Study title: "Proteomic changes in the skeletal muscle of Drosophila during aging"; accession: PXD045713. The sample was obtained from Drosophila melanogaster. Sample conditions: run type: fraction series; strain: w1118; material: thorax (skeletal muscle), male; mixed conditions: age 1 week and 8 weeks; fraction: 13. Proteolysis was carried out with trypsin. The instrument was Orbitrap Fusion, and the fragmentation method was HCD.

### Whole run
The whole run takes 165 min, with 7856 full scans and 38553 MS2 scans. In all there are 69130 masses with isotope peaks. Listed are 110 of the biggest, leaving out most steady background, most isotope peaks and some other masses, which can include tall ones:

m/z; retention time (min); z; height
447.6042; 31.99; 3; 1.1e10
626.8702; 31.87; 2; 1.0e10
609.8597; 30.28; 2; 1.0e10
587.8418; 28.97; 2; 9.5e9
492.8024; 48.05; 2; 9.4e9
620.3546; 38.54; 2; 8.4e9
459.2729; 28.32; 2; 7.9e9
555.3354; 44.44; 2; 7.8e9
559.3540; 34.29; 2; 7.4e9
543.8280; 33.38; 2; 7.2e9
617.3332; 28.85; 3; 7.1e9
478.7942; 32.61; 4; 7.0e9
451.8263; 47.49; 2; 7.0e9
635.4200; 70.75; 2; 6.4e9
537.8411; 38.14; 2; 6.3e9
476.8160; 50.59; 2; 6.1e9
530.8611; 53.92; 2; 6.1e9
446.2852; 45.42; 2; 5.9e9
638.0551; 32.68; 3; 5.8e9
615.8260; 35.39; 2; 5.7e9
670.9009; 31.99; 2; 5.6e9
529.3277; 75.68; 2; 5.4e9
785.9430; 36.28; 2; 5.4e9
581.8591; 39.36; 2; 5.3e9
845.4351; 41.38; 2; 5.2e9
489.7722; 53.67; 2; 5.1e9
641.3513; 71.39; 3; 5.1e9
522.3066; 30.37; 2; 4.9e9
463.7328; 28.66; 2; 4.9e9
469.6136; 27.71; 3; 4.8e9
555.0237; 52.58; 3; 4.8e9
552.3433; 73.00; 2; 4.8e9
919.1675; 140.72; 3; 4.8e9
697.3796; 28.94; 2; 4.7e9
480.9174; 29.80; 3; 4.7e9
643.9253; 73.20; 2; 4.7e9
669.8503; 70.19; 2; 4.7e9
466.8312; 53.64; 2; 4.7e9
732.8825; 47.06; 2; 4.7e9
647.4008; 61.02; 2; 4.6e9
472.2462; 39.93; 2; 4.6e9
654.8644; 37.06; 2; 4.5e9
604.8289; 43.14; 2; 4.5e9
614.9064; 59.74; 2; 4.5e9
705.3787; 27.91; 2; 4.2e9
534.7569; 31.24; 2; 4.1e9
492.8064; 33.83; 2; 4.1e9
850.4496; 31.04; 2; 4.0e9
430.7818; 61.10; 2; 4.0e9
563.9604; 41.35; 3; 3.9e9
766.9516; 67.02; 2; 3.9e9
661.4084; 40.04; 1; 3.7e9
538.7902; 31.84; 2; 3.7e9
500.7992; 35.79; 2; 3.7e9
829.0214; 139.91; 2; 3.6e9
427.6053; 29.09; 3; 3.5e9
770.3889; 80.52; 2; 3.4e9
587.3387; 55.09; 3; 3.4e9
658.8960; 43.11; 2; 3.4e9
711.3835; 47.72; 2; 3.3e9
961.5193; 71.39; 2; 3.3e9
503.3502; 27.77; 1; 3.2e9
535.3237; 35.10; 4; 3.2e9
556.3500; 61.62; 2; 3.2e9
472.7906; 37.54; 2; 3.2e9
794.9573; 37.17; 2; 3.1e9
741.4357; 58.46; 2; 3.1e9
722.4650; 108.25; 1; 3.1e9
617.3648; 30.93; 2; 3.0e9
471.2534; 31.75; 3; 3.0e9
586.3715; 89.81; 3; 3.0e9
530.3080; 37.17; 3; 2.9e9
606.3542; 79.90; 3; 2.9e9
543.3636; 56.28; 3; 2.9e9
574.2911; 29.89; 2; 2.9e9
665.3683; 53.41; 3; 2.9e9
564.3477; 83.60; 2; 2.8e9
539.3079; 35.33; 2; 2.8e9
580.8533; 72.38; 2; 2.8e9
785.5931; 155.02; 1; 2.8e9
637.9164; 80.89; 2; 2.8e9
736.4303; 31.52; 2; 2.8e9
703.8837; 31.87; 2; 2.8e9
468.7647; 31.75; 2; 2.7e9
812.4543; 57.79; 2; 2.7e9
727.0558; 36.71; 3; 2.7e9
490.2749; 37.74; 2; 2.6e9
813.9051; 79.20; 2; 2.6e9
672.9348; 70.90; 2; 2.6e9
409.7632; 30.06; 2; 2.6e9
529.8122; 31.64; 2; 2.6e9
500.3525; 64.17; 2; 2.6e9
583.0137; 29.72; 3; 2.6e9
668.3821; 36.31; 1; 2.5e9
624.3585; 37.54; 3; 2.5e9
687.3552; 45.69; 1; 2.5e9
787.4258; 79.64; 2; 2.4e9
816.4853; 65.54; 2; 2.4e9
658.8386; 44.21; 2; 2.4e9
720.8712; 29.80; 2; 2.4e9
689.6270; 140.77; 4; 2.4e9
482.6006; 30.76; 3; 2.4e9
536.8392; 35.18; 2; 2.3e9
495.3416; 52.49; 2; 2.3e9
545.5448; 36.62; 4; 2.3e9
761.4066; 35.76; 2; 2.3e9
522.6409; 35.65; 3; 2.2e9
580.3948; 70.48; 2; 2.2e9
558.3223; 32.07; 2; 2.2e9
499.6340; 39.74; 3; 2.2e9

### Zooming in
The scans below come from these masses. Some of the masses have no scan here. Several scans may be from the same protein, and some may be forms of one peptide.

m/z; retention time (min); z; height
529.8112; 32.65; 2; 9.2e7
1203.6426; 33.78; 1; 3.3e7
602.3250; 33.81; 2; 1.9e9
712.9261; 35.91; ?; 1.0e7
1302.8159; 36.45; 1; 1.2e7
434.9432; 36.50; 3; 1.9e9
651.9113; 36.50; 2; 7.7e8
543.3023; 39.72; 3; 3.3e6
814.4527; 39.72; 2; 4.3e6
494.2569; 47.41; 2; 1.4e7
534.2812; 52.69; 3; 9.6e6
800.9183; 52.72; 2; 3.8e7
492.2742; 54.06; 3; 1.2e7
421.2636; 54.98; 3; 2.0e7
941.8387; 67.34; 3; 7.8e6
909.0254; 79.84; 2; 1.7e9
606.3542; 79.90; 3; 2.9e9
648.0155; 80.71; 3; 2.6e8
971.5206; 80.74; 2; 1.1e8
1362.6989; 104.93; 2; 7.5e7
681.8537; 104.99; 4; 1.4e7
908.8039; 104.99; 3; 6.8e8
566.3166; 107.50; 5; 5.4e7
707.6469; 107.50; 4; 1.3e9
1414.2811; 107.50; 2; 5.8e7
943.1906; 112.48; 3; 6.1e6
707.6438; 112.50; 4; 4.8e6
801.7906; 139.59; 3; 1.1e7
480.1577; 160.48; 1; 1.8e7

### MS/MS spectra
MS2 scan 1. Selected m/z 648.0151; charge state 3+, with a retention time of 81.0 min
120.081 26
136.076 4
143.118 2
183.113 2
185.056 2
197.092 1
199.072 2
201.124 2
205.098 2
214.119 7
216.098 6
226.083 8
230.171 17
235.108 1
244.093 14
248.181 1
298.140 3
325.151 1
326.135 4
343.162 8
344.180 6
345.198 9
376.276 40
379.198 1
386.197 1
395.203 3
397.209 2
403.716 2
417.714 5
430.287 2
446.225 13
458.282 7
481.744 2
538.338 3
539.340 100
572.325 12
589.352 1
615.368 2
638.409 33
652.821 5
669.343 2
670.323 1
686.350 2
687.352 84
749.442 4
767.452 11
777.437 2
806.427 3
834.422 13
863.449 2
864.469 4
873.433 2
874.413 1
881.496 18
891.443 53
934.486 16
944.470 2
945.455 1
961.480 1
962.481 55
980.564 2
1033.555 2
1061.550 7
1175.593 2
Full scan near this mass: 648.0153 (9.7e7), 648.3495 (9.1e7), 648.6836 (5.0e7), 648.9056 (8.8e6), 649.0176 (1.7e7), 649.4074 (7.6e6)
Fragment assignments: 376.276 -> y1+ +K(tmt), 539.340 -> y2+ +Y, 638.409 -> y3+ +V, 767.452 -> y4+ +E, 881.496 -> y5+ +N, 980.564 -> y6+ +V, 345.198 -> b1+ +(tmt)-D, 458.282 -> b2+ +L, 572.325 -> b3+ +N, 687.352 -> b4+ +D, 834.422 -> b5+ +F, 891.443 -> b6+ +G, 962.481 -> b7+ +A, 1061.550 -> b8+ +V, 1175.593 -> b9+ +N, 749.442 -> y4-H2O+, 864.469 -> y5-NH3+, 669.343 -> b4-H2O+, 670.323 -> b4-NH3+, 873.433 -> b6-H2O+, 874.413 -> b6-NH3+, 944.470 -> b7-H2O+, 945.455 -> b7-NH3+, 430.287 -> a2+, 806.427 -> a5+, 863.449 -> a6+, 934.486 -> a7+, 1033.555 -> a8+, 205.098 -> internal-FG, 214.119 -> internal-VN, 216.098 -> internal-NE-CO, 226.083 -> internal-NE-H2O, 244.093 -> internal-NE, 343.162 -> internal-LND, 120.081 -> F immonium, 136.076 -> Y immonium, 230.171 -> whole tag
Rank 1: (tmt)-DLNDFGAVNEVYK(tmt), probability 0.99
From: RutC family protein UK114 (UK114, Q9V3W0)

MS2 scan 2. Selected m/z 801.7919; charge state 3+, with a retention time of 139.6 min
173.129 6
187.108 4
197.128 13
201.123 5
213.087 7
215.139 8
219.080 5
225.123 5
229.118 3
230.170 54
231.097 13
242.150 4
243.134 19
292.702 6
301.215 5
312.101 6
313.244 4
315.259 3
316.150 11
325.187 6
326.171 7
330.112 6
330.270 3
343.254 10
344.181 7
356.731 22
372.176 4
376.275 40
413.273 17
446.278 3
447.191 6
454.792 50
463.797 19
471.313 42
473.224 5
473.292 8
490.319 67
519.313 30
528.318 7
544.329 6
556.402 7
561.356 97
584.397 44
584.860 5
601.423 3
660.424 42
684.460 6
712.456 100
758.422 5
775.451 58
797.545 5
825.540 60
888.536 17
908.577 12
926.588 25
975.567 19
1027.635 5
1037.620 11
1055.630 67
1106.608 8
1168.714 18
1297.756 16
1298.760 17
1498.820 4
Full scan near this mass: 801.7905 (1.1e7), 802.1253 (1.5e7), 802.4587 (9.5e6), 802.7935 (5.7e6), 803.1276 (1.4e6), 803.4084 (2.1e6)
Fragment assignments: 376.275 -> y1+ +K(tmt), 490.319 -> y2+ +N, 561.356 -> y3+ +A, 660.424 -> y4+ +V, 775.451 -> y5+ +D, 888.536 -> y6+ +L, 975.567 -> y7+ +S, 1106.608 -> y8+ +M, 343.254 -> b1+ +(tmt)-L, 471.313 -> b2+ +Q, 584.397 -> b3+ +I, 712.456 -> b4+ +Q, 825.540 -> b5+ +I, 926.588 -> b6+ +T, 1055.630 -> b7+ +E, 1168.714 -> b8+ +L, 1297.756 -> b9+ +E, 473.292 -> y2-NH3+, 544.329 -> y3-NH3+, 758.422 -> y5-NH3+, 908.577 -> b6-H2O+, 1037.620 -> b7-H2O+, 315.259 -> a1+, 556.402 -> a3+, 684.460 -> a4+, 797.545 -> a5+, 1027.635 -> a7+, 173.129 -> internal-SL-CO, 197.128 -> internal-IT-H2O, 201.123 -> internal-SL, 213.087 -> internal-TE-H2O, 215.139 -> internal-IT, 219.080 -> internal-MS, 225.123 -> internal-EL-H2O, 229.118 -> internal-LD, 231.097 -> internal-TE, 242.150 -> internal-QI, 243.134 -> internal-EL, 316.150 -> internal-SLD, 326.171 -> internal-ITE-H2O, 344.181 -> internal-ITE, 372.176 -> internal-ELE, 447.191 -> internal-MSLD, 473.224 -> internal-TELE, 230.170 -> whole tag, 1298.760 -> b9+ isotope
Rank 1: (tmt)-LQIQITELEMSLDVANK(tmt), probability 0.99
From: Paramyosin, long form (Prm, P35415)

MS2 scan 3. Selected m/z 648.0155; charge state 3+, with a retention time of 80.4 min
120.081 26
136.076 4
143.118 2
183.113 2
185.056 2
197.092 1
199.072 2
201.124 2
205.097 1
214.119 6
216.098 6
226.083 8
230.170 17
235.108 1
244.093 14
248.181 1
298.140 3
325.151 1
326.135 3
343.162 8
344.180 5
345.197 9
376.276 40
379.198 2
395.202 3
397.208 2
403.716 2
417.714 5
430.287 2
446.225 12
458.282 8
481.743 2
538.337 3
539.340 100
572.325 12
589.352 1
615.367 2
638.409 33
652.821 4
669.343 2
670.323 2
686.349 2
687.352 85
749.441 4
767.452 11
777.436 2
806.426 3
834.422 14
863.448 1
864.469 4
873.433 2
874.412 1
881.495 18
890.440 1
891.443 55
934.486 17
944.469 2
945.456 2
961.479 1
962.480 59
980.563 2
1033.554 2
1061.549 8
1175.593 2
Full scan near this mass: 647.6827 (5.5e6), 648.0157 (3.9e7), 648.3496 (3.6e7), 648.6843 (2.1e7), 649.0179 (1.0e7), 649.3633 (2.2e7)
The same precursor as scan 1. The peaks in common include that scan's b8+, b9+, y1+, y2+, y3+, y4+, y5+ and y6+.
Fragment assignments: 376.276 -> y1+ +K(tmt), 539.340 -> y2+ +Y, 638.409 -> y3+ +V, 767.452 -> y4+ +E, 881.495 -> y5+ +N, 980.563 -> y6+ +V, 345.197 -> b1+ +(tmt)-D, 458.282 -> b2+ +L, 572.325 -> b3+ +N, 687.352 -> b4+ +D, 834.422 -> b5+ +F, 891.443 -> b6+ +G, 962.480 -> b7+ +A, 1061.549 -> b8+ +V, 1175.593 -> b9+ +N, 749.441 -> y4-H2O+, 864.469 -> y5-NH3+, 669.343 -> b4-H2O+, 670.323 -> b4-NH3+, 873.433 -> b6-H2O+, 874.412 -> b6-NH3+, 944.469 -> b7-H2O+, 945.456 -> b7-NH3+, 430.287 -> a2+, 806.426 -> a5+, 863.448 -> a6+, 934.486 -> a7+, 1033.554 -> a8+, 205.097 -> internal-FG, 214.119 -> internal-VN, 216.098 -> internal-NE-CO, 226.083 -> internal-NE-H2O, 244.093 -> internal-NE, 343.162 -> internal-LND, 120.081 -> F immonium, 136.076 -> Y immonium, 230.170 -> whole tag
Rank 1: (tmt)-DLNDFGAVNEVYK(tmt), probability 0.99
From: RutC family protein UK114 (UK114, Q9V3W0)

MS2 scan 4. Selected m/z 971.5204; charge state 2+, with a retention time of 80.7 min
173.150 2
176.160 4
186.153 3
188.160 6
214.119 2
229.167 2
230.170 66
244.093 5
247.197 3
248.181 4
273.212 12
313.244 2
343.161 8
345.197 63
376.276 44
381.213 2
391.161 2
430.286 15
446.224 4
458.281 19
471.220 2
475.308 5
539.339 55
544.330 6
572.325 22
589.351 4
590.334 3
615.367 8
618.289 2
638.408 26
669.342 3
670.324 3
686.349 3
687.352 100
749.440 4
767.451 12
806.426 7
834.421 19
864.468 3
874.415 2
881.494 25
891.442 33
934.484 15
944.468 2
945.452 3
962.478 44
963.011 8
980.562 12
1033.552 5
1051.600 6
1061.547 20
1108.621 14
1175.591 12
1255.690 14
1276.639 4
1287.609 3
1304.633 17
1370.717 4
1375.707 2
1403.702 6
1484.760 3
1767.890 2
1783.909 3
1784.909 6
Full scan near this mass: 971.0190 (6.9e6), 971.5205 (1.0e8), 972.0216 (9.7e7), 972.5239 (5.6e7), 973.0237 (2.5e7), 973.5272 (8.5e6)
Same neutral mass as scan 3, in a different charge state and at about the same time. The peaks in common include scan 3's b8+, b9+, y1+, y2+, y3+, y4+, y5+ and y6+.
Fragment assignments: 376.276 -> y1+ +K(tmt), 539.339 -> y2+ +Y, 638.408 -> y3+ +V, 767.451 -> y4+ +E, 881.494 -> y5+ +N, 980.562 -> y6+ +V, 1051.600 -> y7+ +A, 1108.621 -> y8+ +G, 1255.690 -> y9+ +F, 1370.717 -> y10+ +D, 1484.760 -> y11+ +N, 345.197 -> b1+ +(tmt)-D, 458.281 -> b2+ +L, 572.325 -> b3+ +N, 687.352 -> b4+ +D, 834.421 -> b5+ +F, 891.442 -> b6+ +G, 962.478 -> b7+ +A, 1061.547 -> b8+ +V, 1175.591 -> b9+ +N, 1304.633 -> b10+ +E, 1403.702 -> b11+ +V, 749.440 -> y4-H2O+, 864.468 -> y5-NH3+, 669.342 -> b4-H2O+, 670.324 -> b4-NH3+, 874.415 -> b6-NH3+, 944.468 -> b7-H2O+, 945.452 -> b7-NH3+, 1287.609 -> b10-NH3+, 430.286 -> a2+, 544.330 -> a3+, 806.426 -> a5+, 934.484 -> a7+, 1033.552 -> a8+, 1276.639 -> a10+, 1375.707 -> a11+, 963.011 -> precursor-NH3++, 214.119 -> internal-VN, 244.093 -> internal-NE, 343.161 -> internal-LND, 391.161 -> internal-DFGA, 230.170 -> whole tag
Rank 1: (tmt)-DLNDFGAVNEVYK(tmt), probability 0.99
From: RutC family protein UK114 (UK114, Q9V3W0)

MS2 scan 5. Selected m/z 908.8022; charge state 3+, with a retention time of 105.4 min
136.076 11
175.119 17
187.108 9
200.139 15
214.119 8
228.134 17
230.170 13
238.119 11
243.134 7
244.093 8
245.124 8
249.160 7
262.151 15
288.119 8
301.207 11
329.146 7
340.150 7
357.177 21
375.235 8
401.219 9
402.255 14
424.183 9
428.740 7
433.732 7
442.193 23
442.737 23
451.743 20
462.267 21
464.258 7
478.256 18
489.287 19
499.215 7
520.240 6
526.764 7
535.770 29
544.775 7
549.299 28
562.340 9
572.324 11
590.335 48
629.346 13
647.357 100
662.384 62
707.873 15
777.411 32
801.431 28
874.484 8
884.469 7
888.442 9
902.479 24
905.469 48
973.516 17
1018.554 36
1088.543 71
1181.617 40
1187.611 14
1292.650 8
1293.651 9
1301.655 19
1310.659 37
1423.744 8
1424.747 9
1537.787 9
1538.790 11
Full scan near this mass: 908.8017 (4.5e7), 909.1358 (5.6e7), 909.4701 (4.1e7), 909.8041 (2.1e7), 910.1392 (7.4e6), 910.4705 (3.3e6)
Fragment assignments: 175.119 -> y1+ +R, 262.151 -> y2+ +S, 375.235 -> y3+ +L, 462.267 -> y4+ +S, 549.299 -> y5+ +S, 662.384 -> y6+ +L, 777.411 -> y7+ +D, 905.469 -> y8+ +Q, 1018.554 -> y9+ +I, 1181.617 -> y10+ +Y, 1310.659 -> y11+ +E, 1423.744 -> y12+ +I, 1537.787 -> y13+ +N, 301.207 -> b1+ +(tmt)-A, 402.255 -> b2+ +T, 489.287 -> b3+ +S, 590.335 -> b4+ +T, 647.357 -> b5+ +G, 801.431 -> b7+ +PG, 902.479 -> b8+ +T, 973.516 -> b9+ +A, 1088.543 -> b10+ +D, 1187.611 -> b11+ +V, 1301.655 -> b12+ +N, 245.124 -> y2-NH3+, 888.442 -> y8-NH3+, 1292.650 -> y11-H2O+, 572.324 -> b4-H2O+, 629.346 -> b5-H2O+, 884.469 -> b8-H2O+, 562.340 -> a4+, 874.484 -> a8+, 200.139 -> internal-NI-CO, 214.119 -> internal-VN, 228.134 -> internal-NI, 243.134 -> internal-IE, 244.093 -> internal-QD, 288.119 -> internal-TAD, 329.146 -> internal-DVN, 357.177 -> internal-NIE, 442.193 -> internal-PGTAD, 520.240 -> internal-NIEY, 136.076 -> Y immonium, 230.170 -> whole tag, 1293.651 -> y11-H2O+ isotope, 1424.747 -> y12+ isotope, 1538.790 -> y13+ isotope
Rank 1: (tmt)-ATSTGPGTADVNIEYIQDLSSLSR, probability 0.99
From: Paramyosin, long form (Prm, P35415)

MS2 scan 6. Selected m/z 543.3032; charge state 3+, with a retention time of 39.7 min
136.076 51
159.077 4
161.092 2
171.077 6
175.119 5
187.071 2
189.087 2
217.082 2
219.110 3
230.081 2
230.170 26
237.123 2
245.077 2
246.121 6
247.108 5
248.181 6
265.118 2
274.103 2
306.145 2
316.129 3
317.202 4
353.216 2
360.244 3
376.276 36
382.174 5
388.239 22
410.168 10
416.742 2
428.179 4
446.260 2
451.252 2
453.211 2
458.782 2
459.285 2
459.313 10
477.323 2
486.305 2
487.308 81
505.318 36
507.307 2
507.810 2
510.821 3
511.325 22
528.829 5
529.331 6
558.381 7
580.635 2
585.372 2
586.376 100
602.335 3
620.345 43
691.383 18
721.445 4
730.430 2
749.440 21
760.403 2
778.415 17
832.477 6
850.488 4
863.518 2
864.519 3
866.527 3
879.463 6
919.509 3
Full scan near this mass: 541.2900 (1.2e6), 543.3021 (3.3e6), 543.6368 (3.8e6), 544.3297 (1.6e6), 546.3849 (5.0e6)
Fragment assignments: 376.276 -> y1+ +K(tmt), 505.318 -> y2+ +E, 620.345 -> y3+ +D, 691.383 -> y4+ +A, 778.415 -> y5+ +S, 879.463 -> y6+ +T, 317.202 -> b1+ +(tmt)-S, 388.239 -> b2+ +A, 487.308 -> b3+ +V, 586.376 -> b4+ +V, 749.440 -> b5+ +Y, 850.488 -> b6+ +T, 602.335 -> y3-H2O+, 760.403 -> y5-H2O+, 832.477 -> b6-H2O+, 919.509 -> b7-H2O+, 360.244 -> a2+, 459.313 -> a3+, 558.381 -> a4+, 721.445 -> a5+, 159.077 -> internal-SA, 161.092 -> internal-TS-CO, 171.077 -> internal-TS-H2O, 187.071 -> internal-AD, 189.087 -> internal-TS, 217.082 -> internal-DE-CO, 237.123 -> internal-YT-CO, 245.077 -> internal-DE, 247.108 -> internal-YT-H2O, 265.118 -> internal-YT, 274.103 -> internal-SAD, 136.076 -> Y immonium, 230.170 -> whole tag
Rank 1: (tmt)-SAVVYTSADEK(tmt), probability 0.99
From: Insulator binding factor 1, isoform A (Ibf1, Q9VHG5)

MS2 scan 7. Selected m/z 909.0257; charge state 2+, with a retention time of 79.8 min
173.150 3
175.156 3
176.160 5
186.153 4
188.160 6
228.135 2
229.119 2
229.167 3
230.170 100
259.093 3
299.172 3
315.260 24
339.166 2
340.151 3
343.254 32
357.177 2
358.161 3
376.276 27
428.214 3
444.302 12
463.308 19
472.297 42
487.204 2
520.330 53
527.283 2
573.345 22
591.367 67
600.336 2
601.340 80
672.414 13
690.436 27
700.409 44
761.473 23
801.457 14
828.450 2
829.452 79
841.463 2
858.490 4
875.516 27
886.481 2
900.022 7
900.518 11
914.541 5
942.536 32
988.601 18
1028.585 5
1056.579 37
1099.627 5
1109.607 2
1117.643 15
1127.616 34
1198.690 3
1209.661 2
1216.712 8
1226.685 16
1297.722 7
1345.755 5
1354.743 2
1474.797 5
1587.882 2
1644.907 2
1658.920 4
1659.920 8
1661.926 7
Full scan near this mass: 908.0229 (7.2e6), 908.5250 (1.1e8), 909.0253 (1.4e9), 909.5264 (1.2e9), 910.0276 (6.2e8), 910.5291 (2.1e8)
Fragment assignments: 376.276 -> y1+ +K(tmt), 463.308 -> y2+ +S, 520.330 -> y3+ +G, 591.367 -> y4+ +A, 690.436 -> y5+ +V, 761.473 -> y6+ +A, 875.516 -> y7+ +N, 988.601 -> y8+ +L, 1117.643 -> y9+ +E, 1216.712 -> y10+ +V, 1345.755 -> y11+ +E, 1474.797 -> y12+ +E, 343.254 -> b1+ +(tmt)-L, 472.297 -> b2+ +E, 601.340 -> b3+ +E, 700.409 -> b4+ +V, 829.452 -> b5+ +E, 942.536 -> b6+ +L, 1056.579 -> b7+ +N, 1127.616 -> b8+ +A, 1226.685 -> b9+ +V, 1297.722 -> b10+ +A, 1354.743 -> b11+ +G, 858.490 -> y7-NH3+, 1099.627 -> y9-H2O+, 1109.607 -> b8-H2O+, 1209.661 -> b9-NH3+, 315.260 -> a1+, 444.302 -> a2+, 573.345 -> a3+, 672.414 -> a4+, 801.457 -> a5+, 914.541 -> a6+, 1028.585 -> a7+, 1198.690 -> a9+, 900.022 -> precursor-H2O++, 900.518 -> precursor-NH3++, 228.135 -> internal-LN, 229.119 -> internal-EV, 259.093 -> internal-EE, 299.172 -> internal-LNA, 339.166 -> internal-ELN-H2O, 340.151 -> internal-EEV-H2O, 357.177 -> internal-ELN, 358.161 -> internal-EEV, 428.214 -> internal-ELNA, 487.204 -> internal-EEVE, 230.170 -> whole tag
Rank 1: (tmt)-LEEVELNAVAGSK(tmt), probability 0.99
From: Paramyosin, long form (Prm, P35415)

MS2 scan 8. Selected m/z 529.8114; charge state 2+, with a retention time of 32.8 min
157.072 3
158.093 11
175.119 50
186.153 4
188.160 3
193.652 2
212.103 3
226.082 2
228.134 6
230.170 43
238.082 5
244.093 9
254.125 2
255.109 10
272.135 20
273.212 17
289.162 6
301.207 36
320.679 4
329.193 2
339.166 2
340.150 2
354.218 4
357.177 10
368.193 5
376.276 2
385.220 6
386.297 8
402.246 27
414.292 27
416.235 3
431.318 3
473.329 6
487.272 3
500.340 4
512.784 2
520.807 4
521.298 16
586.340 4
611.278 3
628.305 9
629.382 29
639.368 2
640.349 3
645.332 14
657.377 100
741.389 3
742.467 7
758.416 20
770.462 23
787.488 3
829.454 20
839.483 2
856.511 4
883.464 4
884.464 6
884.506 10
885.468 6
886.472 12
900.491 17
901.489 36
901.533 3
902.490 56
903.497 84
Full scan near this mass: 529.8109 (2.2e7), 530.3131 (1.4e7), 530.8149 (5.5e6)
Fragment assignments: 175.119 -> y1+ +R, 289.162 -> y2+ +N, 402.246 -> y3+ +L, 645.332 -> y5+ +NE, 758.416 -> y6+ +I, 301.207 -> b1+ +(tmt)-A, 414.292 -> b2+ +I, 657.377 -> b4+ +NE, 770.462 -> b5+ +L, 884.506 -> b6+ +N, 158.093 -> y1-NH3+, 272.135 -> y2-NH3+, 385.220 -> y3-NH3+, 628.305 -> y5-NH3+, 741.389 -> y6-NH3+, 639.368 -> b4-H2O+, 640.349 -> b4-NH3+, 273.212 -> a1+, 386.297 -> a2+, 500.340 -> a3+, 629.382 -> a4+, 742.467 -> a5+, 856.511 -> a6+, 520.807 -> precursor-H2O++, 521.298 -> precursor-NH3++, 226.082 -> internal-NE-H2O, 228.134 -> internal-IN, 244.093 -> internal-NE, 339.166 -> internal-INE-H2O, 357.177 -> internal-INE, 230.170 -> whole tag
Rank 1: (tmt)-AINELNR, probability 0.65 or none of these, probability 0.35
From: Paramyosin, long form (Prm, P35415) (or a close relative), if the peptide is right

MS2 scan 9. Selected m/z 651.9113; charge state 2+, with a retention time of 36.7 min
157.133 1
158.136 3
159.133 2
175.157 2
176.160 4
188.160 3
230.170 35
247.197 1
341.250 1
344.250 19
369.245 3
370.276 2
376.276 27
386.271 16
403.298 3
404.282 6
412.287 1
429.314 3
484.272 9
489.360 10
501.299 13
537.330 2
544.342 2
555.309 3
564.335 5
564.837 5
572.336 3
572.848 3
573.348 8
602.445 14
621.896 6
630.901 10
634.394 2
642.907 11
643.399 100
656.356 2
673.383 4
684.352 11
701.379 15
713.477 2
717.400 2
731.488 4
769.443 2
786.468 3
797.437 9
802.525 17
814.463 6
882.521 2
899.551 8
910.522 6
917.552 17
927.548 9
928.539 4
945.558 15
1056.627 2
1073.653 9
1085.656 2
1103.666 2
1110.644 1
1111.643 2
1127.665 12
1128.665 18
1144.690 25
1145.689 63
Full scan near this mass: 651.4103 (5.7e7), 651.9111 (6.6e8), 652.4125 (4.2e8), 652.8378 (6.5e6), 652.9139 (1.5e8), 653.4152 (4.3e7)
Fragment assignments: 376.276 -> y1+ +K(tmt), 489.360 -> y2+ +L, 602.445 -> y3+ +L, 731.488 -> y4+ +E, 802.525 -> y5+ +A, 917.552 -> y6+ +D, 386.271 -> b1+ +(tmt)-R, 501.299 -> b2+ +D, 572.336 -> b3+ +A, 701.379 -> b4+ +E, 814.463 -> b5+ +L, 927.548 -> b6+ +L, 713.477 -> y4-H2O+, 484.272 -> b2-NH3+, 555.309 -> b3-NH3+, 684.352 -> b4-NH3+, 797.437 -> b5-NH3+, 910.522 -> b6-NH3+, 544.342 -> a3+, 673.383 -> a4+, 786.468 -> a5+, 899.551 -> a6+, 642.907 -> precursor-H2O++, 643.399 -> precursor-NH3++, 230.170 -> whole tag
Rank 1: (tmt)-RDAELLK(tmt), probability 0.99
From: Paramyosin, long form (Prm, P35415)

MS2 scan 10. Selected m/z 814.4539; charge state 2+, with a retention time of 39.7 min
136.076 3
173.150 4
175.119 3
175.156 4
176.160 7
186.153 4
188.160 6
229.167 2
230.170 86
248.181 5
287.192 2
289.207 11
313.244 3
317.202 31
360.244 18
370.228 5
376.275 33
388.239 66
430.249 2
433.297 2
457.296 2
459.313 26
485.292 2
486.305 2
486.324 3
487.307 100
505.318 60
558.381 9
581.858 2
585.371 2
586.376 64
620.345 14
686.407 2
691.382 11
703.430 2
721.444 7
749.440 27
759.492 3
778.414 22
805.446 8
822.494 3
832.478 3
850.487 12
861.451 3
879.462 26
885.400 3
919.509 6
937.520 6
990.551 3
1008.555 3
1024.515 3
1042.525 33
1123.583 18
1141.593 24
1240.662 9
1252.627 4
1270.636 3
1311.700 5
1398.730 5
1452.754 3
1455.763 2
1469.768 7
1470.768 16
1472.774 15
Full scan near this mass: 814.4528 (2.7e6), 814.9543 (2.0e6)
The same neutral mass as scan 6, at another charge and at about the same time. Shared peaks include that scan's b5+, b6+, y1+, y2+, y3+, y4+, y5+ and y6+.
Fragment assignments: 376.275 -> y1+ +K(tmt), 505.318 -> y2+ +E, 620.345 -> y3+ +D, 691.382 -> y4+ +A, 778.414 -> y5+ +S, 879.462 -> y6+ +T, 1042.525 -> y7+ +Y, 1141.593 -> y8+ +V, 1240.662 -> y9+ +V, 1311.700 -> y10+ +A, 317.202 -> b1+ +(tmt)-S, 388.239 -> b2+ +A, 487.307 -> b3+ +V, 586.376 -> b4+ +V, 749.440 -> b5+ +Y, 850.487 -> b6+ +T, 937.520 -> b7+ +S, 1008.555 -> b8+ +A, 1123.583 -> b9+ +D, 1252.627 -> b10+ +E, 861.451 -> y6-H2O+, 1024.515 -> y7-H2O+, 370.228 -> b2-H2O+, 832.478 -> b6-H2O+, 919.509 -> b7-H2O+, 990.551 -> b8-H2O+, 289.207 -> a1+, 360.244 -> a2+, 459.313 -> a3+, 558.381 -> a4+, 721.444 -> a5+, 822.494 -> a6+, 805.446 -> precursor-H2O++, 136.076 -> Y immonium, 230.170 -> whole tag
Rank 1: (tmt)-SAVVYTSADEK(tmt), probability 0.99
From: Insulator binding factor 1, isoform A (Ibf1, Q9VHG5)

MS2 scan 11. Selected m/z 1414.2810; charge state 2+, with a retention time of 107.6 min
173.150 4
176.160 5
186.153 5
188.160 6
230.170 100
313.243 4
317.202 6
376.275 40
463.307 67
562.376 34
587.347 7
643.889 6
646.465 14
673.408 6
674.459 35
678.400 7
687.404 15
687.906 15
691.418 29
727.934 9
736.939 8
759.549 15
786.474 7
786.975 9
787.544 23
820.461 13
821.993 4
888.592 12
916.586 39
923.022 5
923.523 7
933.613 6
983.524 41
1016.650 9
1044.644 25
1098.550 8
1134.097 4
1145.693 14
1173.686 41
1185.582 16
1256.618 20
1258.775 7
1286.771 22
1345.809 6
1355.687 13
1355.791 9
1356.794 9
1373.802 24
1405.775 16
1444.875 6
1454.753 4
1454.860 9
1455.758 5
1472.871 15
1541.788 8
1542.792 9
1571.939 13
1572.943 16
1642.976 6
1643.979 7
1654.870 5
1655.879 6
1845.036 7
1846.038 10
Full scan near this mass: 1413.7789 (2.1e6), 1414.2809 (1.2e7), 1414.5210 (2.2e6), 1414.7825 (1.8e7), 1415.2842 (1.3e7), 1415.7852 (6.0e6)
Fragment assignments: 376.275 -> y1+ +K(tmt), 463.307 -> y2+ +S, 562.376 -> y3+ +V, 691.418 -> y4+ +E, 820.461 -> y5+ +E, 983.524 -> y6+ +Y, 1098.550 -> y7+ +D, 1185.582 -> y8+ +S, 1256.618 -> y9+ +A, 1355.687 -> y10+ +V, 1454.753 -> y11+ +V, 1541.788 -> y12+ +S, 1654.870 -> y13+ +L, 317.202 -> b1+ +(tmt)-S, 674.459 -> b2+ +K(tmt), 787.544 -> b3+ +L, 916.586 -> b4+ +E, 1044.644 -> b5+ +Q, 1173.686 -> b6+ +E, 1286.771 -> b7+ +L, 1373.802 -> b8+ +S, 1472.871 -> b9+ +V, 736.939 -> b9++, 1571.939 -> b10+ +V, 786.474 -> b10++, 1642.976 -> b11+ +A, 821.993 -> b11++, 1845.036 -> b13+ +SD, 923.022 -> b13++, 673.408 -> y4-H2O+, 1355.791 -> b8-H2O+, 1454.860 -> b9-H2O+, 727.934 -> b9-H2O++, 646.465 -> a2+, 759.549 -> a3+, 888.592 -> a4+, 1016.650 -> a5+, 1145.693 -> a6+, 1258.775 -> a7+, 1345.809 -> a8+, 1444.875 -> a9+, 1405.775 -> precursor-NH3++, 230.170 -> whole tag, 786.975 -> b10++ isotope, 923.523 -> b13++ isotope, 1356.794 -> b8-H2O+ isotope, 1455.758 -> y11+ isotope, 1542.792 -> y12+ isotope, 1572.943 -> b10+ isotope, 1643.979 -> b11+ isotope, 1655.879 -> y13+ isotope, 1846.038 -> b13+ isotope
Rank 1: (tmt)-SK(tmt)LEQELSVVASDYEEVSK(tmt), probability 0.99
From: Paramyosin, long form (Prm, P35415)

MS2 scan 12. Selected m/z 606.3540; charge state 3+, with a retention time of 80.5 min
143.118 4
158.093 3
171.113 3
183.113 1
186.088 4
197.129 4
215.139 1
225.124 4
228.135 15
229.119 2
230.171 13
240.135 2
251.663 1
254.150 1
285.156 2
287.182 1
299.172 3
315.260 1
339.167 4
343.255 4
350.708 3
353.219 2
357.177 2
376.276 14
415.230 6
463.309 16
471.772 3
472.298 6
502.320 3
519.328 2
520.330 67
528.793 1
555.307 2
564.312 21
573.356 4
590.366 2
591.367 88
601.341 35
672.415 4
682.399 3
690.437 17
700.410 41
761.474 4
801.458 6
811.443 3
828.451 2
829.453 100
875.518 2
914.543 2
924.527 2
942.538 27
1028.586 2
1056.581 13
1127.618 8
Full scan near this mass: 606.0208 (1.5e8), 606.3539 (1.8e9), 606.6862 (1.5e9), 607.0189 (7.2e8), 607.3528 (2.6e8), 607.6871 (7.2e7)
Same neutral mass as scan 7, at another charge. Recurring here: scan 7's b8+, y1+, y2+, y3+, y4+, y5+, y6+ and y7+.
Fragment assignments: 376.276 -> y1+ +K(tmt), 463.309 -> y2+ +S, 520.330 -> y3+ +G, 591.367 -> y4+ +A, 690.437 -> y5+ +V, 761.474 -> y6+ +A, 875.518 -> y7+ +N, 343.255 -> b1+ +(tmt)-L, 472.298 -> b2+ +E, 601.341 -> b3+ +E, 700.410 -> b4+ +V, 829.453 -> b5+ +E, 942.538 -> b6+ +L, 1056.581 -> b7+ +N, 1127.618 -> b8+ +A, 502.320 -> y3-H2O+, 251.663 -> y3-H2O++, 573.356 -> y4-H2O+, 287.182 -> y4-H2O++, 682.399 -> b4-H2O+, 811.443 -> b5-H2O+, 924.527 -> b6-H2O+, 315.260 -> a1+, 672.415 -> a4+, 801.458 -> a5+, 914.543 -> a6+, 1028.586 -> a7+, 143.118 -> internal-AV-CO, 158.093 -> internal-NA-CO, 171.113 -> internal-AV, 186.088 -> internal-NA, 228.135 -> internal-LN, 229.119 -> internal-EV, 285.156 -> internal-NAV, 299.172 -> internal-LNA, 339.167 -> internal-ELN-H2O, 357.177 -> internal-ELN, 230.171 -> whole tag
Rank 1: (tmt)-LEEVELNAVAGSK(tmt), probability 0.99
From: Paramyosin, long form (Prm, P35415)

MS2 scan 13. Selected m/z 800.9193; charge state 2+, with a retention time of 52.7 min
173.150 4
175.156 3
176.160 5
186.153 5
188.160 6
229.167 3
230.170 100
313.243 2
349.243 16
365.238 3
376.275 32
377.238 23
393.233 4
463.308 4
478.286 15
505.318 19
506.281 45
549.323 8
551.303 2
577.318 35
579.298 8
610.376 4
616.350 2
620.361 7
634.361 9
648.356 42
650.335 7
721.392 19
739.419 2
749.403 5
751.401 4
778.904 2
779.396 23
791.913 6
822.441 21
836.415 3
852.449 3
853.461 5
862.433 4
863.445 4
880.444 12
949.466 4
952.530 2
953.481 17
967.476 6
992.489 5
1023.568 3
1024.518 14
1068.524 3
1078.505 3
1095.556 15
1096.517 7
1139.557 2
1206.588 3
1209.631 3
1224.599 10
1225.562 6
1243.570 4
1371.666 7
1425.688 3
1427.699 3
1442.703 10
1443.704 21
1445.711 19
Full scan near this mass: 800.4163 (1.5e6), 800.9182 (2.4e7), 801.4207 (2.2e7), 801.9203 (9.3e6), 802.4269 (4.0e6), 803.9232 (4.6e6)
Fragment assignments: 376.275 -> y1+ +K(tmt), 505.318 -> y2+ +E, 634.361 -> y3+ +E, 721.392 -> y4+ +S, 822.441 -> y5+ +T, 953.481 -> y6+ +M, 1024.518 -> y7+ +A, 1095.556 -> y8+ +A, 1224.599 -> y9+ +E, 377.238 -> b1+ +(tmt)-F, 506.281 -> b2+ +E, 577.318 -> b3+ +A, 648.356 -> b4+ +A, 779.396 -> b5+ +M, 880.444 -> b6+ +T, 967.476 -> b7+ +S, 1096.517 -> b8+ +E, 1225.562 -> b9+ +E, 616.350 -> y3-H2O+, 1206.588 -> y9-H2O+, 862.433 -> b6-H2O+, 949.466 -> b7-H2O+, 1078.505 -> b8-H2O+, 349.243 -> a1+, 478.286 -> a2+, 549.323 -> a3+, 620.361 -> a4+, 751.401 -> a5+, 852.449 -> a6+, 1068.524 -> a8+, 791.913 -> precursor-H2O++, 230.170 -> whole tag
Rank 1: (tmt)-FEAAMTSEEK(tmt), probability 0.99
From: Intermembrane lipid transfer protein Vps13 (Vps13, A1Z713)
Probable co-eluting peptide: (tmt)-YGEAVNEFSK(tmt) (2+), giving 463.308 -> y2+, 579.298 -> b3+, 610.376 -> y3+, 650.335 -> b4+, 739.419 -> y4+, 749.403 -> b5+, 853.461 -> y5+, 863.445 -> b6+, 952.530 -> y6+, 992.489 -> b7+, 1023.568 -> y7+, 1139.557 -> b8+, 1209.631 -> y9+

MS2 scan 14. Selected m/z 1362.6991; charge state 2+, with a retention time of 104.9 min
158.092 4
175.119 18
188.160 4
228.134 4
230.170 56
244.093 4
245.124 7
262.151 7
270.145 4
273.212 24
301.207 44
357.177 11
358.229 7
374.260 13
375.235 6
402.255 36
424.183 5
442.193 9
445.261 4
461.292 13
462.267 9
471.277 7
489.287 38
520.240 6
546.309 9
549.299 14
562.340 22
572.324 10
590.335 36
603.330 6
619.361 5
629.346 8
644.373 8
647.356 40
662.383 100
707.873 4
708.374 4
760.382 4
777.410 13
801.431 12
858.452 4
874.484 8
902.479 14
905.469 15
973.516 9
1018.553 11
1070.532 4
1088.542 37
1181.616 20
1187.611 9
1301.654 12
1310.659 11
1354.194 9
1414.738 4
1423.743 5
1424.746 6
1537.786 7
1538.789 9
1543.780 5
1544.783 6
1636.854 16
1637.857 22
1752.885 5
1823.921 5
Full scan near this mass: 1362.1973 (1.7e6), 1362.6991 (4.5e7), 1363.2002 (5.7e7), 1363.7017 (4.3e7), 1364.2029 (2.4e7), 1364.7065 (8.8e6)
The same neutral mass as scan 5, at another charge. Recurring here: that scan's y6+, y7+, y8+, y9+, y10+, y11+, y12+ and y13+.
Fragment assignments: 175.119 -> y1+ +R, 262.151 -> y2+ +S, 375.235 -> y3+ +L, 462.267 -> y4+ +S, 549.299 -> y5+ +S, 662.383 -> y6+ +L, 777.410 -> y7+ +D, 905.469 -> y8+ +Q, 1018.553 -> y9+ +I, 1181.616 -> y10+ +Y, 1310.659 -> y11+ +E, 1423.743 -> y12+ +I, 1537.786 -> y13+ +N, 1636.854 -> y14+ +V, 301.207 -> b1+ +(tmt)-A, 402.255 -> b2+ +T, 489.287 -> b3+ +S, 590.335 -> b4+ +T, 647.356 -> b5+ +G, 801.431 -> b7+ +PG, 902.479 -> b8+ +T, 973.516 -> b9+ +A, 1088.542 -> b10+ +D, 1187.611 -> b11+ +V, 1301.654 -> b12+ +N, 1414.738 -> b13+ +I, 1543.780 -> b14+ +E, 158.092 -> y1-NH3+, 245.124 -> y2-NH3+, 644.373 -> y6-H2O+, 760.382 -> y7-NH3+, 471.277 -> b3-H2O+, 572.324 -> b4-H2O+, 629.346 -> b5-H2O+, 1070.532 -> b10-H2O+, 273.212 -> a1+, 374.260 -> a2+, 461.292 -> a3+, 562.340 -> a4+, 619.361 -> a5+, 874.484 -> a8+, 1354.194 -> precursor-NH3++, 228.134 -> internal-NI, 244.093 -> internal-QD, 357.177 -> internal-NIE, 442.193 -> internal-PGTAD, 520.240 -> internal-NIEY, 230.170 -> whole tag, 1424.746 -> y12+ isotope, 1538.789 -> y13+ isotope, 1544.783 -> b14+ isotope, 1637.857 -> y14+ isotope
Rank 1: (tmt)-ATSTGPGTADVNIEYIQDLSSLSR, probability 0.99
From: Paramyosin, long form (Prm, P35415)

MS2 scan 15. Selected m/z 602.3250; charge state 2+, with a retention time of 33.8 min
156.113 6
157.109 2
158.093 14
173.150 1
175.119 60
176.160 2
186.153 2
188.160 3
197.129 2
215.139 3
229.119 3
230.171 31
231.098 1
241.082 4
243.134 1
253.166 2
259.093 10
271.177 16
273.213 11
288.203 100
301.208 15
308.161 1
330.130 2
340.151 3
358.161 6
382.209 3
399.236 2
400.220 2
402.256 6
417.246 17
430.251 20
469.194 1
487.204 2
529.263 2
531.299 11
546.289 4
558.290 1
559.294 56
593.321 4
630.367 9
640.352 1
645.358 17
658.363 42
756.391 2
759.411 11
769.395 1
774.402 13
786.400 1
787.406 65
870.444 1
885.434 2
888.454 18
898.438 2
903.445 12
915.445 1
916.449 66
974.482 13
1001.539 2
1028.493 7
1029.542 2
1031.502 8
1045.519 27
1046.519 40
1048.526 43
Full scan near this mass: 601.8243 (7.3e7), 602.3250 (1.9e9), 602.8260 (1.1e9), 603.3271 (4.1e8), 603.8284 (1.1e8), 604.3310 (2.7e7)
Fragment assignments: 175.119 -> y1+ +R, 288.203 -> y2+ +I, 417.246 -> y3+ +E, 546.289 -> y4+ +E, 645.358 -> y5+ +V, 774.402 -> y6+ +E, 903.445 -> y7+ +E, 301.208 -> b1+ +(tmt)-A, 430.251 -> b2+ +E, 559.294 -> b3+ +E, 658.363 -> b4+ +V, 787.406 -> b5+ +E, 916.449 -> b6+ +E, 1029.542 -> b7+ +I, 157.109 -> y1-H2O+, 158.093 -> y1-NH3+, 271.177 -> y2-NH3+, 399.236 -> y3-H2O+, 400.220 -> y3-NH3+, 529.263 -> y4-NH3+, 756.391 -> y6-H2O+, 885.434 -> y7-H2O+, 640.352 -> b4-H2O+, 769.395 -> b5-H2O+, 898.438 -> b6-H2O+, 273.213 -> a1+, 402.256 -> a2+, 531.299 -> a3+, 630.367 -> a4+, 759.411 -> a5+, 888.454 -> a6+, 1001.539 -> a7+, 593.321 -> precursor-H2O++, 215.139 -> internal-EI-CO, 229.119 -> internal-EV, 231.098 -> internal-EE-CO, 241.082 -> internal-EE-H2O, 243.134 -> internal-EI, 259.093 -> internal-EE, 340.151 -> internal-EEV-H2O, 358.161 -> internal-EEV, 487.204 -> internal-EEVE, 230.171 -> whole tag
Rank 1: (tmt)-AEEVEEIR, probability 0.99
From: Paramyosin, long form (Prm, P35415)

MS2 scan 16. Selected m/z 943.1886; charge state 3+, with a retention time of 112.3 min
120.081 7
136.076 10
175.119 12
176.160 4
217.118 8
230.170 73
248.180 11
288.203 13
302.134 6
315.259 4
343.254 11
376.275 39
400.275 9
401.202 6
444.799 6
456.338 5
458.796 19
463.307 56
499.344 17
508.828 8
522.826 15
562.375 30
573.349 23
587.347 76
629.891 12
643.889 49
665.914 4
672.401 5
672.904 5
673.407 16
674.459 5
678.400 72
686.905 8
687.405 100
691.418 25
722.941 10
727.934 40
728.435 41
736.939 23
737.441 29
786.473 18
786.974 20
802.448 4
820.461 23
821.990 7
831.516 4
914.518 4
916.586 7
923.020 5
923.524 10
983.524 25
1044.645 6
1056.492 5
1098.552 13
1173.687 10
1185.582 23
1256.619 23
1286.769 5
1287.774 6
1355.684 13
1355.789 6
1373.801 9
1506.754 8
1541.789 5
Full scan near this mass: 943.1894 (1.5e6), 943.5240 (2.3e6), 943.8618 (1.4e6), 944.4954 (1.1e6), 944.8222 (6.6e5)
The same neutral mass as scan 11, at another charge, but 5 min later. Shared peaks include that scan's y4+, y5+, y6+, y7+, y8+, y9+, y10+ and y12+.
Fragment assignments: 376.275 -> y1+ +K(tmt), 463.307 -> y2+ +S, 562.375 -> y3+ +V, 691.418 -> y4+ +E, 820.461 -> y5+ +E, 983.524 -> y6+ +Y, 1098.552 -> y7+ +D, 1185.582 -> y8+ +S, 1256.619 -> y9+ +A, 1355.684 -> y10+ +V, 1541.789 -> y12+ +SV, 674.459 -> b2+ +(tmt)-SK(tmt), 916.586 -> b4+ +LE, 458.796 -> b4++, 1044.645 -> b5+ +Q, 522.826 -> b5++, 1173.687 -> b6+ +E, 587.347 -> b6++, 1286.769 -> b7+ +L, 643.889 -> b7++, 1373.801 -> b8+ +S, 687.405 -> b8++, 736.939 -> b9++ +V, 786.473 -> b10++ +V, 821.990 -> b11++ +A, 923.020 -> b13++ +SD, 673.407 -> y4-H2O+, 802.448 -> y5-H2O+, 1355.789 -> b8-H2O+, 678.400 -> b8-H2O++, 727.934 -> b9-H2O++, 136.076 -> Y immonium, 230.170 -> whole tag, 728.435 -> b9-H2O++ isotope, 737.441 -> b9++ isotope, 786.974 -> b10++ isotope, 923.524 -> b13++ isotope, 1287.774 -> b7+ isotope
Rank 1: (tmt)-SK(tmt)LEQELSVVASDYEEVSK(tmt), probability 0.99
From: Paramyosin, long form (Prm, P35415)

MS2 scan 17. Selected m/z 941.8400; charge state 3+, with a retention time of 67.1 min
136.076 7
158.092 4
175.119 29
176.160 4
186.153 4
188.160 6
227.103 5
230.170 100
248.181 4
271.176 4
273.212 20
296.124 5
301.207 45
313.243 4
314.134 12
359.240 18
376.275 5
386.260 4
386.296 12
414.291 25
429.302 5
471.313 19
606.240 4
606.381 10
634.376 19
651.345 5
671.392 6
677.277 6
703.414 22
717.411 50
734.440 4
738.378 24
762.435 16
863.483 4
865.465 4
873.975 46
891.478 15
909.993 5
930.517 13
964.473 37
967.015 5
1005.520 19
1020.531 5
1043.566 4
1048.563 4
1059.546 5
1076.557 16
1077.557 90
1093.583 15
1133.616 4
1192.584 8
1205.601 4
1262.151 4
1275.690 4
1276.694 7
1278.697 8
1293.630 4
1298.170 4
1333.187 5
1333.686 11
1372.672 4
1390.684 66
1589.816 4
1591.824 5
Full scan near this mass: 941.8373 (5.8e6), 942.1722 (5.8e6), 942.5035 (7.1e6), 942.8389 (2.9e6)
Fragment assignments: 175.119 -> y1+ +R, 359.240 -> y3+ +AI, 651.345 -> y5+ +YE, 738.378 -> y6+ +S, 964.473 -> y8+ +PE, 1077.557 -> y9+ +L, 1192.584 -> y10+ +D, 1293.630 -> y11+ +T, 1390.684 -> y12+ +P, 909.993 -> y14++ +AK(tmt), 967.015 -> y15++ +N, 1205.601 -> y19++, 1262.151 -> y20++ +I, 301.207 -> b1+ +(tmt)-A, 414.291 -> b2+ +I, 471.313 -> b3+ +G, 634.376 -> b4+ +Y, 762.435 -> b5+ +Q, 891.478 -> b6+ +E, 1005.520 -> b7+ +N, 1076.557 -> b8+ +A, 717.411 -> b9++ +K(tmt), 873.975 -> b12++ +PTD, 930.517 -> b13++ +L, 1043.566 -> b15++ +PE, 158.092 -> y1-NH3+, 271.176 -> y2-NH3+, 1372.672 -> y12-H2O+, 865.465 -> b12-NH3++, 273.212 -> a1+, 386.296 -> a2+, 606.381 -> a4+, 734.440 -> a5+, 863.483 -> a6+, 1048.563 -> a8+, 227.103 -> internal-PE, 296.124 -> internal-PTD-H2O, 314.134 -> internal-PTD, 429.302 -> internal-AK(tmt), 606.240 -> internal-PESYE, 671.392 -> internal-K(tmt)PTD, 677.277 -> internal-PESYEA, 136.076 -> Y immonium, 230.170 -> whole tag
Rank 1: (tmt)-AIGYQENAK(tmt)PTDLPESYEAIR, probability 0.99
From: Intermembrane lipid transfer protein Vps13 (Vps13, A1Z713)

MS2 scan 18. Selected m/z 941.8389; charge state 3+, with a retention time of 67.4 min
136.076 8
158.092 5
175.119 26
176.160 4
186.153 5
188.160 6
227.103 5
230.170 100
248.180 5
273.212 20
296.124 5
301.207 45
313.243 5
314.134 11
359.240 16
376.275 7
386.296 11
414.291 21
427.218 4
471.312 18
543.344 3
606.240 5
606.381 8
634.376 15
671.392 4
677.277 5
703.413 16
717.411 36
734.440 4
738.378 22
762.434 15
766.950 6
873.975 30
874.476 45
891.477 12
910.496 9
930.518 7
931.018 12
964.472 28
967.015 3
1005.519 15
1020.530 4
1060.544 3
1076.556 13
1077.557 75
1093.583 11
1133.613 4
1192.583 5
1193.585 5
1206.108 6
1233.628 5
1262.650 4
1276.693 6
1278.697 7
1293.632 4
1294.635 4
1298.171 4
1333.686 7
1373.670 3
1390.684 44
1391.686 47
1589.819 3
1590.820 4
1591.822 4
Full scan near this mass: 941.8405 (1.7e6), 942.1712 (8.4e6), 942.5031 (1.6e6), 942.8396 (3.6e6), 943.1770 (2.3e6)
The same precursor as scan 17 and at about the same time. Shared peaks include scan 17's y3+, y6+, y8+, y9+, y10+, y11+, y12+ and y15++.
Fragment assignments: 175.119 -> y1+ +R, 359.240 -> y3+ +AI, 738.378 -> y6+ +SYE, 964.472 -> y8+ +PE, 1077.557 -> y9+ +L, 1192.583 -> y10+ +D, 1293.632 -> y11+ +T, 1390.684 -> y12+ +P, 874.476 -> y13++ +K(tmt), 967.015 -> y15++ +NA, 301.207 -> b1+ +(tmt)-A, 414.291 -> b2+ +I, 471.312 -> b3+ +G, 634.376 -> b4+ +Y, 762.434 -> b5+ +Q, 891.477 -> b6+ +E, 1005.519 -> b7+ +N, 1076.556 -> b8+ +A, 717.411 -> b9++ +K(tmt), 873.975 -> b12++ +PTD, 930.518 -> b13++ +L, 158.092 -> y1-NH3+, 273.212 -> a1+, 386.296 -> a2+, 606.381 -> a4+, 734.440 -> a5+, 227.103 -> internal-PE, 296.124 -> internal-PTD-H2O, 314.134 -> internal-PTD, 427.218 -> internal-PTDL, 543.344 -> internal-NAK(tmt), 606.240 -> internal-PESYE, 671.392 -> internal-K(tmt)PTD, 677.277 -> internal-PESYEA, 136.076 -> Y immonium, 230.170 -> whole tag, 931.018 -> b13++ isotope, 1193.585 -> y10+ isotope, 1294.635 -> y11+ isotope, 1391.686 -> y12+ isotope
Rank 1: (tmt)-AIGYQENAK(tmt)PTDLPESYEAIR, probability 0.99
From: Intermembrane lipid transfer protein Vps13 (Vps13, A1Z713)

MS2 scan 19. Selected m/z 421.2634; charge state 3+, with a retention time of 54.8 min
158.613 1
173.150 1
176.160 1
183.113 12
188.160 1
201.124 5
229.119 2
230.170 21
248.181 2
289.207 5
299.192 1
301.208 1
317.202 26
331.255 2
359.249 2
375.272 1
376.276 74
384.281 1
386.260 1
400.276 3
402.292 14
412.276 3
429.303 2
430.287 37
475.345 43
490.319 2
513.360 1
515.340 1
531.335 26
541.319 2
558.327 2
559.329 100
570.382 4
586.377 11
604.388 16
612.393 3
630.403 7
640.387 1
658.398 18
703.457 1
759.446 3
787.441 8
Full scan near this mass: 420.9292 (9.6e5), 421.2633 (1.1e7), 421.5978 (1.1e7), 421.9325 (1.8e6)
Fragment assignments: 376.276 -> y1+ +K(tmt), 475.345 -> y2+ +V, 604.388 -> y3+ +E, 703.457 -> y4+ +V, 317.202 -> b1+ +(tmt)-S, 430.287 -> b2+ +L, 559.329 -> b3+ +E, 658.398 -> b4+ +V, 787.441 -> b5+ +E, 359.249 -> y1-NH3+, 586.377 -> y3-H2O+, 412.276 -> b2-H2O+, 541.319 -> b3-H2O+, 640.387 -> b4-H2O+, 289.207 -> a1+, 402.292 -> a2+, 531.335 -> a3+, 630.403 -> a4+, 759.446 -> a5+, 201.124 -> internal-EV-CO, 229.119 -> internal-EV, 230.170 -> whole tag
Rank 1: (tmt)-SLEVEVK(tmt), probability 0.99
From: Paramyosin, long form (Prm, P35415)

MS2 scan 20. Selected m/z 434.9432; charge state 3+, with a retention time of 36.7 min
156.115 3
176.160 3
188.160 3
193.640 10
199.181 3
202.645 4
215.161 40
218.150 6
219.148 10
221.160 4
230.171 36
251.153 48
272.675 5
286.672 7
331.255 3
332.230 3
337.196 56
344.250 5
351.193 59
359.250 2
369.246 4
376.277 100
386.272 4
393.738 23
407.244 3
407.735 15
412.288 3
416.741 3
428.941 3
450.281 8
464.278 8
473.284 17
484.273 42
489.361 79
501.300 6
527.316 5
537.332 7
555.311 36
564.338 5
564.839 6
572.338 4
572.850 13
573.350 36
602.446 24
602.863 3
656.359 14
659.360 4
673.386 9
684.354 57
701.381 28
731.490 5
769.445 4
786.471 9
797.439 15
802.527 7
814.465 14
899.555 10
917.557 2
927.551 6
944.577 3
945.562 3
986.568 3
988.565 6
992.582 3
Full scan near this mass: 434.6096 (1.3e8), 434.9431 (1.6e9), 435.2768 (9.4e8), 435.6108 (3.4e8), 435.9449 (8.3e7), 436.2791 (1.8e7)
Same neutral mass as scan 9, at another charge and at about the same time. Recurring here: scan 9's b5+, b6+, y1+, y2+, y3+, y4+, y5+ and y6+.
Fragment assignments: 376.277 -> y1+ +K(tmt), 489.361 -> y2+ +L, 602.446 -> y3+ +L, 731.490 -> y4+ +E, 802.527 -> y5+ +A, 917.557 -> y6+ +D, 386.272 -> b1+ +(tmt)-R, 193.640 -> b1++, 501.300 -> b2+ +D, 251.153 -> b2++, 572.338 -> b3+ +A, 286.672 -> b3++, 701.381 -> b4+ +E, 351.193 -> b4++, 814.465 -> b5+ +L, 407.735 -> b5++, 927.551 -> b6+ +L, 464.278 -> b6++, 359.250 -> y1-NH3+, 484.273 -> b2-NH3+, 555.311 -> b3-NH3+, 684.354 -> b4-NH3+, 797.439 -> b5-NH3+, 673.386 -> a4+, 786.471 -> a5+, 899.555 -> a6+, 428.941 -> precursor-H2O+++, 230.171 -> whole tag
Rank 1: (tmt)-RDAELLK(tmt), probability 0.99
From: Paramyosin, long form (Prm, P35415)

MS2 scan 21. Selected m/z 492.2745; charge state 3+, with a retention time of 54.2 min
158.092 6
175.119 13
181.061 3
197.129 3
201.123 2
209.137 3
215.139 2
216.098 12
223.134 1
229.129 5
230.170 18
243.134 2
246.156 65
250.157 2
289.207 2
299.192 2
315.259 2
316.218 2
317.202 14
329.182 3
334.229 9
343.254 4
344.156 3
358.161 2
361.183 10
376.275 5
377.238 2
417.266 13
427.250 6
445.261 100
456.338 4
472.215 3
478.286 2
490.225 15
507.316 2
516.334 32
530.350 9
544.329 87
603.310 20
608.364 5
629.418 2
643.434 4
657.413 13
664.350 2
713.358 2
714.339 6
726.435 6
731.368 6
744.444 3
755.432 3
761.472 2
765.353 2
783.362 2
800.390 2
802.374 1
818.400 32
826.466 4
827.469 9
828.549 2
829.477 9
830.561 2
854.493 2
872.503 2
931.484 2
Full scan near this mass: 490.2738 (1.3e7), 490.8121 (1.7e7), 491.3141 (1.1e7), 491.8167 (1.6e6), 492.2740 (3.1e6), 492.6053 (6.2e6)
Fragment assignments: 175.119 -> y1+ +R, 246.156 -> y2+ +A, 361.183 -> y3+ +D, 490.225 -> y4+ +E, 603.310 -> y5+ +L, 731.368 -> y6+ +Q, 818.400 -> y7+ +S, 931.484 -> y8+ +I, 317.202 -> b1+ +(tmt)-S, 445.261 -> b2+ +Q, 544.329 -> b3+ +V, 657.413 -> b4+ +I, 744.444 -> b5+ +S, 872.503 -> b6+ +Q, 158.092 -> y1-NH3+, 229.129 -> y2-NH3+, 344.156 -> y3-NH3+, 472.215 -> y4-H2O+, 713.358 -> y6-H2O+, 714.339 -> y6-NH3+, 800.390 -> y7-H2O+, 427.250 -> b2-H2O+, 726.435 -> b5-H2O+, 854.493 -> b6-H2O+, 289.207 -> a1+, 417.266 -> a2+, 516.334 -> a3+, 629.418 -> a4+, 201.123 -> internal-IS, 215.139 -> internal-LE-CO, 216.098 -> internal-SQ, 243.134 -> internal-LE, 329.182 -> internal-ISQ, 358.161 -> internal-LED, 230.170 -> whole tag
Rank 1: (tmt)-SQVISQLEDAR, probability 0.99
From: Paramyosin, long form (Prm, P35415)

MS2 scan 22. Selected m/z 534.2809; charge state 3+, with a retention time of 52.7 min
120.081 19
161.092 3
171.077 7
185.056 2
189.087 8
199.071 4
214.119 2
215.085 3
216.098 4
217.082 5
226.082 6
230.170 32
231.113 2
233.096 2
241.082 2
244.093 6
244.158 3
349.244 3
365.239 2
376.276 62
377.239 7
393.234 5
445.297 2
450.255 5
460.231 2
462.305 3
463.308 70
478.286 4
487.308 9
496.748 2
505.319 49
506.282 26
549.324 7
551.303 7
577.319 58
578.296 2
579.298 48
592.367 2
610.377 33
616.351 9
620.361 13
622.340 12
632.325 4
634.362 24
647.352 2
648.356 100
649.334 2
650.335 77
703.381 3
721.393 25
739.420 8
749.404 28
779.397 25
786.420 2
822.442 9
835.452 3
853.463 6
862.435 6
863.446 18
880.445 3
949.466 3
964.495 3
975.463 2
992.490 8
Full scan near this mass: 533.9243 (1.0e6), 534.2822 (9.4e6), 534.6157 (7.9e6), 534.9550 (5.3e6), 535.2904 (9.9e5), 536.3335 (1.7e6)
Same neutral mass as scan 13, in a different charge state and at about the same time. Shared peaks include that scan's b4+, b5+, b6+, y1+, y2+, y3+, y4+ and y5+.
Fragment assignments: 376.276 -> y1+ +K(tmt), 505.319 -> y2+ +E, 634.362 -> y3+ +E, 721.393 -> y4+ +S, 822.442 -> y5+ +T, 377.239 -> b1+ +(tmt)-F, 506.282 -> b2+ +E, 577.319 -> b3+ +A, 648.356 -> b4+ +A, 779.397 -> b5+ +M, 880.445 -> b6+ +T, 487.308 -> y2-H2O+, 244.158 -> y2-H2O++, 616.351 -> y3-H2O+, 703.381 -> y4-H2O+, 862.435 -> b6-H2O+, 949.466 -> b7-H2O+, 349.244 -> a1+, 478.286 -> a2+, 549.324 -> a3+, 620.361 -> a4+, 161.092 -> internal-TS-CO, 171.077 -> internal-TS-H2O, 189.087 -> internal-TS, 199.071 -> internal-SE-H2O, 215.085 -> internal-MT-H2O, 217.082 -> internal-SE, 233.096 -> internal-MT, 120.081 -> F immonium, 230.170 -> whole tag
Rank 1: (tmt)-FEAAMTSEEK(tmt), probability 0.99
From: Intermembrane lipid transfer protein Vps13 (Vps13, A1Z713)
Probable co-eluting peptide: (tmt)-YGEAVNEFSK(tmt) (3+), giving 450.255 -> b2+, 463.308 -> y2+, 579.298 -> b3+, 610.377 -> y3+, 650.335 -> b4+, 739.420 -> y4+, 749.404 -> b5+, 853.463 -> y5+, 863.446 -> b6+, 992.490 -> b7+

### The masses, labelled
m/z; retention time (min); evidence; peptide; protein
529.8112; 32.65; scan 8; (tmt)-AINELNR (uncertain); Prm (or a close relative), if the peptide is right
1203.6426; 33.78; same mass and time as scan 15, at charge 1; (tmt)-AEEVEEIR; Prm
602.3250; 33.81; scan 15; (tmt)-AEEVEEIR; Prm
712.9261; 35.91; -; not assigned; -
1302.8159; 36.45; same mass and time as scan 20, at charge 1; (tmt)-RDAELLK(tmt); Prm
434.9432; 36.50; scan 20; (tmt)-RDAELLK(tmt); Prm
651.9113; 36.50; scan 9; (tmt)-RDAELLK(tmt); Prm
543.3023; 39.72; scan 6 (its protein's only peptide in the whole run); (tmt)-SAVVYTSADEK(tmt); Ibf1 (rests on one peptide)
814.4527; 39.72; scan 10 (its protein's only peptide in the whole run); (tmt)-SAVVYTSADEK(tmt); Ibf1 (rests on one peptide)
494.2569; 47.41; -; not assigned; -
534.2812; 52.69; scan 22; (tmt)-FEAAMTSEEK(tmt); Vps13
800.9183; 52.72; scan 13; (tmt)-FEAAMTSEEK(tmt); Vps13
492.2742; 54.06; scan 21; (tmt)-SQVISQLEDAR; Prm
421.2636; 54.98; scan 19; (tmt)-SLEVEVK(tmt); Prm
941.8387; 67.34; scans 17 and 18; (tmt)-AIGYQENAK(tmt)PTDLPESYEAIR; Vps13
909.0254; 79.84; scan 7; (tmt)-LEEVELNAVAGSK(tmt); Prm
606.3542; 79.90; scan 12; (tmt)-LEEVELNAVAGSK(tmt); Prm
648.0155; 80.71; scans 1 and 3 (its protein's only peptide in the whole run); (tmt)-DLNDFGAVNEVYK(tmt); UK114 (rests on one peptide)
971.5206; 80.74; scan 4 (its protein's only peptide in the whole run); (tmt)-DLNDFGAVNEVYK(tmt); UK114 (rests on one peptide)
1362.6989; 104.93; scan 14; (tmt)-ATSTGPGTADVNIEYIQDLSSLSR; Prm
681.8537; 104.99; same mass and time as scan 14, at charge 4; (tmt)-ATSTGPGTADVNIEYIQDLSSLSR; Prm
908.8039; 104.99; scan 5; (tmt)-ATSTGPGTADVNIEYIQDLSSLSR; Prm
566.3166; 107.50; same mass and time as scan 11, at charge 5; (tmt)-SK(tmt)LEQELSVVASDYEEVSK(tmt); Prm
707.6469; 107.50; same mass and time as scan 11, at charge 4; (tmt)-SK(tmt)LEQELSVVASDYEEVSK(tmt); Prm
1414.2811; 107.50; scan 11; (tmt)-SK(tmt)LEQELSVVASDYEEVSK(tmt); Prm
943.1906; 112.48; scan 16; (tmt)-SK(tmt)LEQELSVVASDYEEVSK(tmt); Prm
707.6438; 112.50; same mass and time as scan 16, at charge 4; (tmt)-SK(tmt)LEQELSVVASDYEEVSK(tmt); Prm
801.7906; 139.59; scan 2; (tmt)-LQIQITELEMSLDVANK(tmt); Prm
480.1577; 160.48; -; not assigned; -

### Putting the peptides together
- Scans 2, 5, 7, 9, 11, 12, 14, 15, 16, 19, 20 and 21: 8 peptides of Paramyosin, long form (Prm, P35415). These scans cover residues 16-39, 96-102, 235-245, 312-319, 548-564, 658-676, 715-721 and 727-739 of its 879 residues. Scan 8 may belong here too.
- Scans 13, 17, 18 and 22: 2 peptides of Intermembrane lipid transfer protein Vps13 (Vps13, A1Z713). These scans cover residues 447-456 and 462-482 of its 3321 residues.